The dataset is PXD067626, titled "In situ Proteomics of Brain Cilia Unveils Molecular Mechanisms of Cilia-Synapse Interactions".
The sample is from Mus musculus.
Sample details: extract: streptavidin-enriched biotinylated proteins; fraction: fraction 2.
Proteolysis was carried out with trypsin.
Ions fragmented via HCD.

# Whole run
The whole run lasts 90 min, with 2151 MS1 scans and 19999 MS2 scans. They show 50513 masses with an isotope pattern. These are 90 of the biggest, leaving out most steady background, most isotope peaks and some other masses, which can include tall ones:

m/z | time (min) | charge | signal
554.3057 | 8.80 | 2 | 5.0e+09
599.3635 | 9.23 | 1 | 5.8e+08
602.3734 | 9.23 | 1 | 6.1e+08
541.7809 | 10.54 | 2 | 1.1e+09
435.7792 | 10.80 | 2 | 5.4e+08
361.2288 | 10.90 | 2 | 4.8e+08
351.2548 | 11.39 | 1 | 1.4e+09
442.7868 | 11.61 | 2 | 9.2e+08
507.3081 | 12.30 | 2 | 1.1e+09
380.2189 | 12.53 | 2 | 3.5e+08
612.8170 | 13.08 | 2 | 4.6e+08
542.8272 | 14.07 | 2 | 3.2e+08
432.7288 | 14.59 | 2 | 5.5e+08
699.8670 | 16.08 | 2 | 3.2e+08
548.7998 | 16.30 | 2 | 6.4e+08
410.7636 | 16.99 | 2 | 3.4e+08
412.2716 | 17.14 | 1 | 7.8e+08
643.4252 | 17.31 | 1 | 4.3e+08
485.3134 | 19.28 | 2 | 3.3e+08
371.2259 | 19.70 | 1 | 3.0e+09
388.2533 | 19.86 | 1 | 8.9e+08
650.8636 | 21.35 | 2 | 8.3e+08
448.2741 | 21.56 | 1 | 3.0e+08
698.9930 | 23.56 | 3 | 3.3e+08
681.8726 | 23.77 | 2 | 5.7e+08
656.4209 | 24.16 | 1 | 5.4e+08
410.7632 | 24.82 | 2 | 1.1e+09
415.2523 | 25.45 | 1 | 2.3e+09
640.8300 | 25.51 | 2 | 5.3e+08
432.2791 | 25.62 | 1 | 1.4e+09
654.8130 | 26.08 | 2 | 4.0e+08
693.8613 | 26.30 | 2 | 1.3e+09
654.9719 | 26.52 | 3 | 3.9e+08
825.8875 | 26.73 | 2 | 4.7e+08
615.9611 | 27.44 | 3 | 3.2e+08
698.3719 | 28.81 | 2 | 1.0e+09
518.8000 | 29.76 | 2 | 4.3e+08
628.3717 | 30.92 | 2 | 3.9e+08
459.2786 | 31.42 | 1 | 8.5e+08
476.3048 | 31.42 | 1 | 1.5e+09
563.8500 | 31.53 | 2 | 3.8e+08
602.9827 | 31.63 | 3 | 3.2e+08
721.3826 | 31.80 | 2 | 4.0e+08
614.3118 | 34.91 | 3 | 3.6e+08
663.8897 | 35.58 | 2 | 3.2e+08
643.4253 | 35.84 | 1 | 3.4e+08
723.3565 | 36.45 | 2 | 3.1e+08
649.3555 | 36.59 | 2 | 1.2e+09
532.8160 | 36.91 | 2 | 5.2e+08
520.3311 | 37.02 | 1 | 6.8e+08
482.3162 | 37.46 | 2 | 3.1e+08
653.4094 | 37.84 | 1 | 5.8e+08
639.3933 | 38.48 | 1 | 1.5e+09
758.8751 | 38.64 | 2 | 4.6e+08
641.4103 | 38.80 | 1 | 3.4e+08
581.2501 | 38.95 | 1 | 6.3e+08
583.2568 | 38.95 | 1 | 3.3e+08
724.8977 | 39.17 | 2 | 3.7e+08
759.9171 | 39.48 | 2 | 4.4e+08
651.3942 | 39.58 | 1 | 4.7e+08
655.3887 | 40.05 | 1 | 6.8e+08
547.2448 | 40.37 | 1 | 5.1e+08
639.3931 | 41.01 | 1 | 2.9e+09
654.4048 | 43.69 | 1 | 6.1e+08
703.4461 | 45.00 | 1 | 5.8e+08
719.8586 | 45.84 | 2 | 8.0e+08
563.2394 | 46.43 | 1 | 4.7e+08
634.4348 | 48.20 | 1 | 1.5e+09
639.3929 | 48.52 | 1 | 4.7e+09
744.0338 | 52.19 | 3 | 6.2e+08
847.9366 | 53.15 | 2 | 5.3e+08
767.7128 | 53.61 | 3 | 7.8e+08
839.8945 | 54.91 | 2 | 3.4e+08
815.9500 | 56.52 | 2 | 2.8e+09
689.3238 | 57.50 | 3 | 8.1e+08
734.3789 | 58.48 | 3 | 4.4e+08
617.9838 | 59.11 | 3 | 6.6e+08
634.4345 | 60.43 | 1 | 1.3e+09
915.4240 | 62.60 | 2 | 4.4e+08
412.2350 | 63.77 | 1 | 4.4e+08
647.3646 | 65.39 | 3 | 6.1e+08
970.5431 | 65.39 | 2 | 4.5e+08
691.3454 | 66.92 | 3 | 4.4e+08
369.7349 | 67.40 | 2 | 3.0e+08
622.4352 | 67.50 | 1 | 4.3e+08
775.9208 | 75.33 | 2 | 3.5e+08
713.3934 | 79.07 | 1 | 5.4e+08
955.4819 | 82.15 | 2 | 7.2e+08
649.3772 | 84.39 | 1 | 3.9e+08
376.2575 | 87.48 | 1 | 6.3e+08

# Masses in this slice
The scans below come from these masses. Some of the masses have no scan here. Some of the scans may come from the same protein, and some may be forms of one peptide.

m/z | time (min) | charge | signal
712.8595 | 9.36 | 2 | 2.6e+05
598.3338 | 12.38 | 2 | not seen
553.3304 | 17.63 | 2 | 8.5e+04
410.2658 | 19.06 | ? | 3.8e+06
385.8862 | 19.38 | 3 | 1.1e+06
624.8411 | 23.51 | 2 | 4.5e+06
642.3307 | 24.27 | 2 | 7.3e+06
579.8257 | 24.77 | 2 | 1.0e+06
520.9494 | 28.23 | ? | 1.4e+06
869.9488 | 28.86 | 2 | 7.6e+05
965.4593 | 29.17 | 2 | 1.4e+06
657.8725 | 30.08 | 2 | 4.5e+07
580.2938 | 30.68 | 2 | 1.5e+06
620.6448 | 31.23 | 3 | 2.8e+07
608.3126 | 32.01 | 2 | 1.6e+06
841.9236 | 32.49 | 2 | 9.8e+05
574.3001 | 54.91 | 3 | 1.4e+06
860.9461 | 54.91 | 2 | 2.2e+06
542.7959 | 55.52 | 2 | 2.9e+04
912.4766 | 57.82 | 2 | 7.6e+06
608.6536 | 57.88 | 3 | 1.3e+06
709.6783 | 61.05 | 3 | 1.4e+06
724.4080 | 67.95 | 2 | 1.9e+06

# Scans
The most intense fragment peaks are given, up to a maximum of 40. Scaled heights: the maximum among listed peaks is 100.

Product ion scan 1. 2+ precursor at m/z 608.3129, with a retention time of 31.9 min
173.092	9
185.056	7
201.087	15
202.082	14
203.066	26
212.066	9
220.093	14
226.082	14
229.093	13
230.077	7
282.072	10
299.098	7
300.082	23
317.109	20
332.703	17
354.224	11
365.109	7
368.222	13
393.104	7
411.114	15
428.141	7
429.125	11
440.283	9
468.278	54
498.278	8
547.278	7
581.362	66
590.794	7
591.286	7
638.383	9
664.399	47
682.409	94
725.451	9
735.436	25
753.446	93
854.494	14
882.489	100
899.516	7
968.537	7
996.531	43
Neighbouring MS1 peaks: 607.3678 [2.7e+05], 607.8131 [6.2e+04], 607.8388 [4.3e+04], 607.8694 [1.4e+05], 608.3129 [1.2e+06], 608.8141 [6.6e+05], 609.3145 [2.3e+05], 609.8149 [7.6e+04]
Annotation:
  220.093 y_2
  468.278 b_1
  581.362 b_2
  682.409 b_3
  753.446 b_4
  882.489 b_5
  996.531 b_6
  202.082 y_2-18
  203.066 y_2-17
  317.109 y_3-17
  664.399 b_3-18
  735.436 b_4-18
  440.283 a_1
  725.451 a_4
  854.494 a_5
  968.537 a_6
  173.092 internal TA
  201.087 internal AE
  229.093 internal NN
Proposed sequence: (tmtpro)-YLTAENNS
How sure: secure, 98%

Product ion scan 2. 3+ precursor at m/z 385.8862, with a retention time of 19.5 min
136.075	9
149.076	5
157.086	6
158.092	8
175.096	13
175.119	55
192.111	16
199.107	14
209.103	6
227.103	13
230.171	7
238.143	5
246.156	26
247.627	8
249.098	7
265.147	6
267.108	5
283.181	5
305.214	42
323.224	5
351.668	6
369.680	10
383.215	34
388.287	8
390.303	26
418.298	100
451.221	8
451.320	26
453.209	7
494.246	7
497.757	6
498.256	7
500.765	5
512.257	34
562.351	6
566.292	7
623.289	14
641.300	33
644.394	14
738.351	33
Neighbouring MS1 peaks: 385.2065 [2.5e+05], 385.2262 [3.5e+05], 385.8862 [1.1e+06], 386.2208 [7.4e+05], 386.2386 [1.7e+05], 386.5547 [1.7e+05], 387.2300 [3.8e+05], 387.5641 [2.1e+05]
Annotation:
  175.119 y_1
  246.156 y_2
  383.215 y_3
  192.111 y_3^2
  512.257 y_4
  641.300 y_5
  738.351 y_6
  369.680 y_6^2
  418.298 b_1
  644.394 b_3
  158.092 y_1-17
  494.246 y_4-18
  247.627 y_4-18^2
  623.289 y_5-18
  390.303 a_1
  199.107 internal PE-28
  209.103 internal HA
  227.103 internal PE
  249.098 internal EH-18
  267.108 internal EH
  305.214 tag ion
Proposed sequence: (tmtpro)-LPEEHAR
How sure: secure, 99%

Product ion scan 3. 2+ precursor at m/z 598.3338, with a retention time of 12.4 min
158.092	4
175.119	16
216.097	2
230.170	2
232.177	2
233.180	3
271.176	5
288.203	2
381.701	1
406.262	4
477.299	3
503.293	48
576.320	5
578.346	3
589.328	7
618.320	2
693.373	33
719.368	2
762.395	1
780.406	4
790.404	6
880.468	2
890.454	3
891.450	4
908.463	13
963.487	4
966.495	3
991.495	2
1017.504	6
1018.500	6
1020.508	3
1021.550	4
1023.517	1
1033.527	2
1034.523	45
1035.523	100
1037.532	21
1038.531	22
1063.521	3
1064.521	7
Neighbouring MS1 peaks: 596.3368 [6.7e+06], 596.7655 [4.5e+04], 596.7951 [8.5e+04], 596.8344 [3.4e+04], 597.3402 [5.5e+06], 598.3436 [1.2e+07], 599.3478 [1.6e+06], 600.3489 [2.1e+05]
Annotation:
  175.119 y_1
  288.203 y_2
  503.293 y_4
  618.320 y_5
  719.368 y_6
  790.404 y_7
  406.262 b_1
  477.299 b_2
  578.346 b_3
  693.373 b_4
  780.406 b_5
  908.463 b_6
  1021.550 b_7
  158.092 y_1-17
  271.176 y_2-17
  762.395 b_5-18
  890.454 b_6-18
  880.468 a_6
  589.328 precursor-18^2
  216.097 internal SQ
Proposed sequence: (tmtpro)-TATDSQIR
How sure: secure, 99%

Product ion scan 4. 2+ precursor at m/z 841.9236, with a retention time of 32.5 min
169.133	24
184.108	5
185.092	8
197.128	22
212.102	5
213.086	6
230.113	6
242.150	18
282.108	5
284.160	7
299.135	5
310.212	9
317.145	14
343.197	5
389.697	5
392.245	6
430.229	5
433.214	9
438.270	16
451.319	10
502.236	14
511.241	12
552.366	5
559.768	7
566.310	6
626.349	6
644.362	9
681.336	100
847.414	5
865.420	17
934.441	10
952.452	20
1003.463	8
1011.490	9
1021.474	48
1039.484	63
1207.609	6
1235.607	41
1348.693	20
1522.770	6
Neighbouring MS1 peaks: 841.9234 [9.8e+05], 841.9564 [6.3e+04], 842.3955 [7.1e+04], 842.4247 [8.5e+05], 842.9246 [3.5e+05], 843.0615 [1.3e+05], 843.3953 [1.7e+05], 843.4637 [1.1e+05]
Annotation:
  644.362 y_6
  392.245 b_1
  566.310 b_3
  681.336 b_4
  865.420 b_6
  952.452 b_7
  1039.484 b_8
  1235.607 b_10
  1348.693 b_11
  317.145 y_3-18
  430.229 y_4-18
  626.349 y_6-18
  847.414 b_6-18
  934.441 b_7-18
  1021.474 b_8-18
  1011.490 a_8
  1207.609 a_10
  169.133 internal PV-28
  185.092 internal PS
  197.128 internal PV
  212.102 internal QT-18
  213.086 internal DP
  230.113 internal QT
  242.150 internal LQ
  284.160 internal SPV
  310.212 internal PVL
  343.197 internal LQT
  438.270 internal PVLQ
Proposed sequence: (tmtpro)-SSSDPSSSPVLQTS
How sure: secure, 99%

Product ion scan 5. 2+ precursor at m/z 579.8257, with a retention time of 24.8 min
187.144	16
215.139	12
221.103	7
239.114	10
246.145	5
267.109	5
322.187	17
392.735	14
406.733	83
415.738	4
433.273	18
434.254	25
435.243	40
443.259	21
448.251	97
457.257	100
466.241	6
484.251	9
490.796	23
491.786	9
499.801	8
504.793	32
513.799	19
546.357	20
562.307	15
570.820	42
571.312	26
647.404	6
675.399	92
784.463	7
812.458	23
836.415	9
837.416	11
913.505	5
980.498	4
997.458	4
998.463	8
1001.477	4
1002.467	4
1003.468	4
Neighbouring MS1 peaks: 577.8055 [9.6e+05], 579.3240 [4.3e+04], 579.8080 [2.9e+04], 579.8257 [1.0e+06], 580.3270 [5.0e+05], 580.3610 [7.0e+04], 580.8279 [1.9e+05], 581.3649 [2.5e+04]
Annotation:
  246.145 y_2
  484.251 y_4
  433.273 b_1
  546.357 b_2
  675.399 b_3
  812.458 b_4
  406.733 b_4^2
  913.505 b_5
  457.257 b_5^2
  513.799 b_6^2
  466.241 y_4-18
  448.251 b_5-18^2
  504.793 b_6-18^2
  647.404 a_3
  784.463 a_4
  570.820 precursor-18^2
  571.312 precursor-17^2
  187.144 internal TL-28
  215.139 internal TL
  221.103 internal HT-18
  239.114 internal HT
  267.109 internal EH
Proposed sequence: (tmtpro)-QIEHTLN
How sure: probable, 95%

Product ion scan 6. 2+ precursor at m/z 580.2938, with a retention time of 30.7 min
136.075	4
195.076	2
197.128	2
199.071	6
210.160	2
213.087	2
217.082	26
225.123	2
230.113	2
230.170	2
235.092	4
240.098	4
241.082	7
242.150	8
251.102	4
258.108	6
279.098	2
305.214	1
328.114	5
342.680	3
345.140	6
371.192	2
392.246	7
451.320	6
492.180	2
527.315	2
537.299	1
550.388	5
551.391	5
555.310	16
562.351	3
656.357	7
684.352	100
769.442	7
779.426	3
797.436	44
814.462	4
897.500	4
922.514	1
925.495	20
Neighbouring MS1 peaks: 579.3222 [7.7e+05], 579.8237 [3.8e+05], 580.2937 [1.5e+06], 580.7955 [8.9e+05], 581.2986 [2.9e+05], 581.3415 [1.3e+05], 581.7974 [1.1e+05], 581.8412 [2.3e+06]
Annotation:
  235.092 y_2
  392.246 b_1
  555.310 b_2
  684.352 b_3
  797.436 b_4
  925.495 b_5
  217.082 y_2-18
  345.140 y_3-18
  537.299 b_2-18
  779.426 b_4-18
  527.315 a_2
  656.357 a_3
  769.442 a_4
  897.500 a_5
  230.113 internal QE-28
  240.098 internal QE-18
  242.150 internal LQ
  258.108 internal QE
  371.192 internal ELQ
  136.075 imm Y
  305.214 tag ion
Proposed sequence: (tmtpro)-SYELQES
How sure: probable, 95%

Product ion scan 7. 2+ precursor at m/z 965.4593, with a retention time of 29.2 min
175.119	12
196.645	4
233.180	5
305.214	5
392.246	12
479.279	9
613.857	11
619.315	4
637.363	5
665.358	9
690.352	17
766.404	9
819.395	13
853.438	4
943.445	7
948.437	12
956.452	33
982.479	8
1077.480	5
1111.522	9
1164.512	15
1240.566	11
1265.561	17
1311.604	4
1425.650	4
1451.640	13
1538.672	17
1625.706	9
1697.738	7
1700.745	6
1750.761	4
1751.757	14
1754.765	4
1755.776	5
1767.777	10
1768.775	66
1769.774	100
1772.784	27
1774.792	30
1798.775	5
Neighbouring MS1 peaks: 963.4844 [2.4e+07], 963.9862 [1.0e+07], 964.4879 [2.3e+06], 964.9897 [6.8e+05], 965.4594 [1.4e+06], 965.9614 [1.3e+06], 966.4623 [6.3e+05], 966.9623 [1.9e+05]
Annotation:
  175.119 y_1
  619.315 y_6
  690.352 y_7
  819.395 y_8
  948.437 y_9
  1077.480 y_10
  1164.512 y_11
  1265.561 y_12
  1451.640 y_13
  1538.672 y_14
  392.246 b_1
  479.279 b_2
  665.358 b_3
  766.404 b_4
  853.438 b_5
  982.479 b_6
  1111.522 b_7
  1240.566 b_8
  1311.604 b_9
  1425.650 b_10
  637.363 a_3
  956.452 precursor-18^2
  305.214 tag ion
Proposed sequence: (tmtpro)-SSWTSEEEANSAATR
How sure: secure, 99%

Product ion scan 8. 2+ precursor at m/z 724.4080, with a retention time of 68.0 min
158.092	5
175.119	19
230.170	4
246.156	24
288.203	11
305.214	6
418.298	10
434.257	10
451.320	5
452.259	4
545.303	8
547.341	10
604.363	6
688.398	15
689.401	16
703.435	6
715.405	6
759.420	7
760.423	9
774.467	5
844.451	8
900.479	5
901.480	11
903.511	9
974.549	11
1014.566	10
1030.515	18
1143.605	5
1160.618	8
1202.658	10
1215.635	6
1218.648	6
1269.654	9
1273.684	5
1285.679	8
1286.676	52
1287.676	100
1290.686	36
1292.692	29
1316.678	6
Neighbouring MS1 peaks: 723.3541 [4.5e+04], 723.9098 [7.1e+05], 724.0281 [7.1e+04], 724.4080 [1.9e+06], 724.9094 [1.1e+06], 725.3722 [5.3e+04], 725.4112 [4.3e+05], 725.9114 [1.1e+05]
Annotation:
  175.119 y_1
  246.156 y_2
  545.303 y_5
  844.451 y_8
  1030.515 y_10
  418.298 b_1
  604.363 b_3
  703.435 b_4
  774.467 b_5
  903.511 b_6
  974.549 b_7
  1202.658 b_9
  1273.684 b_10
  158.092 y_1-17
  715.405 precursor-18^2
  305.214 tag ion
Proposed sequence: (tmtpro)-LGEVAEAVEAR
How sure: probable, 95%

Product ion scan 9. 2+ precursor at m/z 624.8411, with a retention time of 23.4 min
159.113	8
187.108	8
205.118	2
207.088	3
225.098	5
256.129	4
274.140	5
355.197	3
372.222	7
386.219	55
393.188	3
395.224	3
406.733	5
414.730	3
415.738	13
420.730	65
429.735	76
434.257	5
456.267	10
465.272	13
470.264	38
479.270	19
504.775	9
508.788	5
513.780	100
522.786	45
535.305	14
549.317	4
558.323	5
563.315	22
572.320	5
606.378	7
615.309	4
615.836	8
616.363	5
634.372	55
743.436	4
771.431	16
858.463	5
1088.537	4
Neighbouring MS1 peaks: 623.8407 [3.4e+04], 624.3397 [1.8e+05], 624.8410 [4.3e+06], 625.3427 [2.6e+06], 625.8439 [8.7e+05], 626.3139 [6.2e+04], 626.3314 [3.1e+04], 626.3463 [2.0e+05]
Annotation:
  205.118 y_2
  615.309 y_6
  434.257 b_1
  535.305 b_2
  634.372 b_3
  771.431 b_4
  386.219 b_4^2
  858.463 b_5
  429.735 b_5^2
  479.270 b_6^2
  522.786 b_7^2
  572.320 b_8^2
  187.108 y_2-18
  274.140 y_3-18
  616.363 b_3-18
  420.730 b_5-18^2
  470.264 b_6-18^2
  513.780 b_7-18^2
  563.315 b_8-18^2
  606.378 a_3
  743.436 a_4
  615.836 precursor-18^2
  207.088 internal HS-18
  225.098 internal HS
Proposed sequence: (tmtpro)-ETVHSVSVS
How sure: secure, 99%

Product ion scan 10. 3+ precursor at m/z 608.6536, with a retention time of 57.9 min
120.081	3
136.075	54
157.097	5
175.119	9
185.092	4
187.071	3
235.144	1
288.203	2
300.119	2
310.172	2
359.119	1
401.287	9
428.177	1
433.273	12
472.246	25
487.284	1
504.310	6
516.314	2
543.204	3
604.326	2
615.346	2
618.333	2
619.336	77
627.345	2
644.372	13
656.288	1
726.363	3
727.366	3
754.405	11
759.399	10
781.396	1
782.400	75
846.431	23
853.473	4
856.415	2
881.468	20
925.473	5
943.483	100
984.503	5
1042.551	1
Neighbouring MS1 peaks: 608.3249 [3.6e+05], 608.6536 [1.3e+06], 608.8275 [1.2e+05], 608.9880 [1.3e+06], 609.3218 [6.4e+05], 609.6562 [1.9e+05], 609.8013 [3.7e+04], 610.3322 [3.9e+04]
Annotation:
  175.119 y_1
  288.203 y_2
  401.287 y_3
  516.314 y_4
  644.372 y_5
  759.399 y_6
  846.431 y_7
  943.483 y_8
  472.246 y_8^2
  1042.551 y_9
  433.273 b_1
  504.310 b_2
  619.336 b_3
  782.400 b_4
  881.468 b_5
  627.345 y_5-17
  925.473 y_8-18
  487.284 b_2-17
  754.405 a_4
  853.473 a_5
  157.097 internal PS-28
  185.092 internal PS
  187.071 internal AD
  300.119 internal PSD
  359.119 internal DQD
  428.177 internal PSDQ
  543.204 internal PSDQD
  656.288 internal PSDQDL
  136.075 imm Y
Proposed sequence: (tmtpro)-QADYVPSDQDLLR
How sure: secure, 99%

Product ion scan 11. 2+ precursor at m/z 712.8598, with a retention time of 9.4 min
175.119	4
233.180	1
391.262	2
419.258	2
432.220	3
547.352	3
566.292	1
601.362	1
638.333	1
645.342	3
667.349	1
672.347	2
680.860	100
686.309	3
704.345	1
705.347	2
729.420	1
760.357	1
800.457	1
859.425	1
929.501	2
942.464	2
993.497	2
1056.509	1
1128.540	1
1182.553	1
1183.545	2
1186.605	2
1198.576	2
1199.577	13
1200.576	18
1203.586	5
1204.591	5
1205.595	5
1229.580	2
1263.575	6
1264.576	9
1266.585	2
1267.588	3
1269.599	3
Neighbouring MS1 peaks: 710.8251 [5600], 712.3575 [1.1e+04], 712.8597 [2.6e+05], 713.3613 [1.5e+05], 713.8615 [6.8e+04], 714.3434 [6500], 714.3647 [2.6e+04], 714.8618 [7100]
Annotation:
  175.119 y_1
  432.220 y_3
  760.357 y_6
  859.425 y_7
  419.258 b_1
  566.292 b_2
  993.497 b_6
  942.464 y_8-64
  601.362 b_3-64
  729.420 b_4-64
  800.457 b_5-64
  929.501 b_6-64
  1186.605 b_8-64
  391.262 a_1
  680.860 precursor-64^2
  704.345 precursor-17^2
Proposed sequence: (tmtpro)-NM(ox)VQAEQER
How sure: probable, 90%

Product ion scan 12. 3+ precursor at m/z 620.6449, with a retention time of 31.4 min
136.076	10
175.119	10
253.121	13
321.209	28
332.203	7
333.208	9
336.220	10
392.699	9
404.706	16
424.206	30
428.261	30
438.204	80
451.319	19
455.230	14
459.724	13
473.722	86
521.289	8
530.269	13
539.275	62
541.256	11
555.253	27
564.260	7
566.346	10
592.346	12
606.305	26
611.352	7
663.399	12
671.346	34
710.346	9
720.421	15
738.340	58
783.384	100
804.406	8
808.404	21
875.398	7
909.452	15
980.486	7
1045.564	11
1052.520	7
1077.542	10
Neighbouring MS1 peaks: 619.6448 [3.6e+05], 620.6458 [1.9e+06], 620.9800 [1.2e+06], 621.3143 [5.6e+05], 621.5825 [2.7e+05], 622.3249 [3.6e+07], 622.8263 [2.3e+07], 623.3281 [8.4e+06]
Annotation:
  175.119 y_1
  428.261 y_4
  671.346 y_6
  808.404 y_7
  404.706 y_7^2
  909.452 y_8
  455.230 y_8^2
  980.486 y_9
  1077.542 y_10
  539.275 y_10^2
  783.384 b_4
  1052.520 b_7
  530.269 y_10-18^2
Proposed sequence: (tmtpro)-FESDPATHNEPGVR
How sure: secure, 99%

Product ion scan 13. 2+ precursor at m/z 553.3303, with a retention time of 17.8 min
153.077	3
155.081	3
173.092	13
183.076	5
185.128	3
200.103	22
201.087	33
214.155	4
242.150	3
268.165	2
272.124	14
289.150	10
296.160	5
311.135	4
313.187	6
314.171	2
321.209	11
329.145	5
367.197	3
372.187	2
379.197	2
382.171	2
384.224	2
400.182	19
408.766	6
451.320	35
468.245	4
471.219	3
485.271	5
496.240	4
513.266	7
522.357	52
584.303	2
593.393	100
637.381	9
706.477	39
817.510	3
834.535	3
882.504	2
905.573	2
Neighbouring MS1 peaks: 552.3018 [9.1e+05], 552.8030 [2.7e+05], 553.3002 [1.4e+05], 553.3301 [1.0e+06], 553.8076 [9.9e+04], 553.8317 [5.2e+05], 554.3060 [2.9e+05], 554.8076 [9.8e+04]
Annotation:
  451.320 y_1
  522.357 y_2
  593.393 y_3
  706.477 y_4
  834.535 y_5
  905.573 y_6
  201.087 b_2
  272.124 b_3
  400.182 b_4
  513.266 b_5
  584.303 b_6
  817.510 y_5-17
  183.076 b_2-18
  382.171 b_4-18
  496.240 b_5-17
  173.092 a_2
  372.187 a_4
  485.271 a_5
  185.128 internal IA
  200.103 internal AQ
  214.155 internal QI-28
  242.150 internal QI
  311.135 internal EAQ-18
  313.187 internal AQI
  329.145 internal EAQ
  384.224 internal AQIA
Proposed sequence: AEAQIAAK(tmtpro)
How sure: secure, 99%

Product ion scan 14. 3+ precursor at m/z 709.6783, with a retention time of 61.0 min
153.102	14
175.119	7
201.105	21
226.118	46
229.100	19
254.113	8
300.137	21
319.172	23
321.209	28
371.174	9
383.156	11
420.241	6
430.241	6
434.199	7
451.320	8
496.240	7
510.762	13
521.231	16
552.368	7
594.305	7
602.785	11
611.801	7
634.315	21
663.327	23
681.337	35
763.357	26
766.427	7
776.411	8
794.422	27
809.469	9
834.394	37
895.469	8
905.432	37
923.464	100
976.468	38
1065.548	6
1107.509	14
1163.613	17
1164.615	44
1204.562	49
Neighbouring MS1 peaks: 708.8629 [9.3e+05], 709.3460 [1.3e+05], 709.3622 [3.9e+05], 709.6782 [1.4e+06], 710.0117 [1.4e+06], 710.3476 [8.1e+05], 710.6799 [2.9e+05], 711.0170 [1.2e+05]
Annotation:
  175.119 y_1
  319.172 y_3
  434.199 y_4
  521.231 y_5
  634.315 y_6
  763.357 y_7
  834.394 y_8
  905.432 y_9
  976.468 y_10
  1107.509 y_11
  1204.562 y_12
  602.785 y_12^2
  420.241 b_1
  594.305 b_3
  681.337 b_4
  794.422 b_5
  923.464 b_6
  663.327 b_4-18
  776.411 b_5-18
  766.427 a_5
  895.469 a_6
  201.105 internal PM-28
  229.100 internal PM
  300.137 internal PMA
  371.174 internal PMAA
Proposed sequence: (tmtpro)-DSSSLEPMAAAELSDSGR
How sure: secure, 99%

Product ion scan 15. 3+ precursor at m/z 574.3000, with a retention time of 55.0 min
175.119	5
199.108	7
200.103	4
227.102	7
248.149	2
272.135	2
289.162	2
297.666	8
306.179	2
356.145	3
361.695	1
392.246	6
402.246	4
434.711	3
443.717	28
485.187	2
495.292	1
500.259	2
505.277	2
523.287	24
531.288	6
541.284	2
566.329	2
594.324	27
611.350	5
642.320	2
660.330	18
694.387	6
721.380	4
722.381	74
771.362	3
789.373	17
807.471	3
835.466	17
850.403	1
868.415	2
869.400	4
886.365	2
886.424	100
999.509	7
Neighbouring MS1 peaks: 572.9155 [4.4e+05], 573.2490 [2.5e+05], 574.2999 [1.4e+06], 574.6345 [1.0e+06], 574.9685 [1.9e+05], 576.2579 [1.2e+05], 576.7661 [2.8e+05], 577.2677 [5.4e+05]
Annotation:
  175.119 y_1
  289.162 y_2
  402.246 y_3
  531.288 y_4
  660.330 y_5
  789.373 y_6
  886.424 y_7
  443.717 y_7^2
  999.509 y_8
  500.259 y_8^2
  392.246 b_1
  523.287 b_2
  594.324 b_3
  722.381 b_4
  835.466 b_5
  272.135 y_2-17
  642.320 y_5-18
  771.362 y_6-18
  868.415 y_7-18
  869.400 y_7-17
  434.711 y_7-18^2
  505.277 b_2-18
  495.292 a_2
  566.329 a_3
  694.387 a_4
  807.471 a_5
  199.108 internal PE-28
  200.103 internal AQ
  227.102 internal PE
  356.145 internal PEE
  485.187 internal PEEE
Proposed sequence: (tmtpro)-SMAQLPEEELNR
How sure: secure, 99%

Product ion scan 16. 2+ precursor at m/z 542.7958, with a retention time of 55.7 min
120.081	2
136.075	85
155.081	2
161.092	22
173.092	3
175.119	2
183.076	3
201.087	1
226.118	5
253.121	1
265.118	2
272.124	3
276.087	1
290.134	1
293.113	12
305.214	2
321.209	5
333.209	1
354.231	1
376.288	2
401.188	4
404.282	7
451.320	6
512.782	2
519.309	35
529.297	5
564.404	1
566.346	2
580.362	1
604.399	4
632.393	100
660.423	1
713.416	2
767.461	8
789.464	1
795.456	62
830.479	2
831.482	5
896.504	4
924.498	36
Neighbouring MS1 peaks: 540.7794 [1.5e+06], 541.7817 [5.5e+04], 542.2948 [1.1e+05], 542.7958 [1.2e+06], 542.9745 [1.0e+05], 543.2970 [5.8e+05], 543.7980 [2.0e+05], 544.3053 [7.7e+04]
Annotation:
  161.092 y_2
  290.134 y_3
  404.282 b_1
  519.309 b_2
  632.393 b_3
  795.456 b_4
  924.498 b_5
  272.124 y_3-18
  376.288 a_1
  604.399 a_3
  767.461 a_4
  896.504 a_5
  173.092 internal EA-28
  183.076 internal EA-18
  201.087 internal EA
  265.118 internal YE-28
  293.113 internal YE
  136.075 imm Y
  305.214 tag ion
Proposed sequence: (tmtpro)-VDLYEAA
How sure: probable, 95%

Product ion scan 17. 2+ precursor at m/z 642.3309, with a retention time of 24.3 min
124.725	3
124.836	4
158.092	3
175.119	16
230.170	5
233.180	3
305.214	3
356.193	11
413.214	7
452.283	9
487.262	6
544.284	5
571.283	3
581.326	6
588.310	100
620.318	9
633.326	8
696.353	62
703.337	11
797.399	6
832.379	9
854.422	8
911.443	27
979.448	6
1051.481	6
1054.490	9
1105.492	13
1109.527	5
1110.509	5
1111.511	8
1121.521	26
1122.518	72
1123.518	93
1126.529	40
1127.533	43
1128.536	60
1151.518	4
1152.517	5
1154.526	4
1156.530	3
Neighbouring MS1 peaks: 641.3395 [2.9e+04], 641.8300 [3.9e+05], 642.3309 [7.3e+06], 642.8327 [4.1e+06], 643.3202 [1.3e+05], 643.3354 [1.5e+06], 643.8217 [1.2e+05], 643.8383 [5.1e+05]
Annotation:
  175.119 y_1
  487.262 y_5
  588.310 y_6
  703.337 y_7
  832.379 y_8
  452.283 b_1
  581.326 b_2
  696.353 b_3
  797.399 b_4
  854.422 b_5
  911.443 b_6
  158.092 y_1-17
  356.193 y_3-17
  413.214 y_4-17
  571.283 y_6-17
  633.326 precursor-18^2
  305.214 tag ion
Proposed sequence: (tmtpro)-FEDTGGPTR
How sure: secure, 99%

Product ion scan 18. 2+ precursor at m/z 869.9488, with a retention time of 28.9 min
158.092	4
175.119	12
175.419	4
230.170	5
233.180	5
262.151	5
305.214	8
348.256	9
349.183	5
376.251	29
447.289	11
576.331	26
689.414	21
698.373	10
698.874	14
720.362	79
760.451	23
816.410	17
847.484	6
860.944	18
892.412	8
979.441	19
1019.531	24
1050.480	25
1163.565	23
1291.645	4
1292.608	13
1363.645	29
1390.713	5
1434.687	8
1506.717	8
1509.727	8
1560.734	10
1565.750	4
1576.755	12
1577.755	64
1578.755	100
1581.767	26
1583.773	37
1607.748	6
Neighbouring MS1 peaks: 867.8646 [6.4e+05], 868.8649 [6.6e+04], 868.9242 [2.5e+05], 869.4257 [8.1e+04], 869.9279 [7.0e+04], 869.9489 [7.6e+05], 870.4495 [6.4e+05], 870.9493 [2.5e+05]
Annotation:
  175.119 y_1
  262.151 y_2
  349.183 y_3
  720.362 y_7
  892.412 y_9
  979.441 y_10
  1050.480 y_11
  1163.565 y_12
  1292.608 y_13
  1363.645 y_14
  376.251 b_1
  447.289 b_2
  576.331 b_3
  689.414 b_4
  760.451 b_5
  847.484 b_6
  1019.531 b_8
  1291.645 b_11
  1390.713 b_12
  158.092 y_1-17
  348.256 a_1
  860.944 precursor-18^2
  305.214 tag ion
Proposed sequence: (tmtpro)-AAELASGDSANVSSR
How sure: secure, 99%

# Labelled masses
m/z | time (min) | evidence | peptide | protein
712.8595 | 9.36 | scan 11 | (tmtpro)-NM(ox)VQAEQER | Htt
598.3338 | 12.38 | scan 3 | (tmtpro)-TATDSQIR | Ipo4
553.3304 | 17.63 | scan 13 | AEAQIAAK(tmtpro) | Got2
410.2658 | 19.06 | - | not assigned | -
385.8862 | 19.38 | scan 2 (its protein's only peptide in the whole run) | (tmtpro)-LPEEHAR | Prkci (or a close relative) (rests on one peptide)
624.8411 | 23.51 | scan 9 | (tmtpro)-ETVHSVSVS | Ipo4
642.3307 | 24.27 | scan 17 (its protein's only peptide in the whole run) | (tmtpro)-FEDTGGPTR | Pgbd5 (rests on one peptide)
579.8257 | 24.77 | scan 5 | (tmtpro)-QIEHTLN | Prkaca (or a close relative)
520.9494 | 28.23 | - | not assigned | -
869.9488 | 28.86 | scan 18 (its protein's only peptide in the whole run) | (tmtpro)-AAELASGDSANVSSR | Pik3cb (rests on one peptide)
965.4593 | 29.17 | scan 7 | (tmtpro)-SSWTSEEEANSAATR | Htt
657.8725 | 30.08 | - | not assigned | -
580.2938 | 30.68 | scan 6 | (tmtpro)-SYELQES | Septin11
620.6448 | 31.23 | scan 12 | (tmtpro)-FESDPATHNEPGVR | Septin11
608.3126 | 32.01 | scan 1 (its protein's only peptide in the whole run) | (tmtpro)-YLTAENNS | Large1 (rests on one peptide)
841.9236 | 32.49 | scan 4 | (tmtpro)-SSSDPSSSPVLQTS | Ipo4
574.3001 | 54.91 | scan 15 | (tmtpro)-SMAQLPEEELNR | Htt
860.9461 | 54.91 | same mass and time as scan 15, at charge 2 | (tmtpro)-SMAQLPEEELNR | Htt
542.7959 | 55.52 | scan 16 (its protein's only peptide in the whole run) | (tmtpro)-VDLYEAA | Ptges2 (rests on one peptide)
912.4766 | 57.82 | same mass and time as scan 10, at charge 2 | (tmtpro)-QADYVPSDQDLLR | Gnas
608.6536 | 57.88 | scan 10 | (tmtpro)-QADYVPSDQDLLR | Gnas
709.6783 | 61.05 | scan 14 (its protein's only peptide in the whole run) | (tmtpro)-DSSSLEPMAAAELSDSGR | Ube2o (rests on one peptide)
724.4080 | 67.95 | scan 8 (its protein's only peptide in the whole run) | (tmtpro)-LGEVAEAVEAR | Rcan1 (rests on one peptide)

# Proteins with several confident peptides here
- Scans 3, 4 and 9: 3 peptides of Importin-4 (Ipo4, Q8VI75). These scans cover residues 47-54, 91-99 and 736-749 of its 1082 residues.
- Scans 6 and 12: 2 peptides of Septin-11 (Septin11, Q8C1B7). These scans cover residues 66-79 and 84-90 of its 431 residues.
- Scans 7, 11 and 15: 3 peptides of Huntingtin (Htt, P42859). These scans cover residues 1087-1101, 1357-1365 and 2006-2017 of its 3119 residues.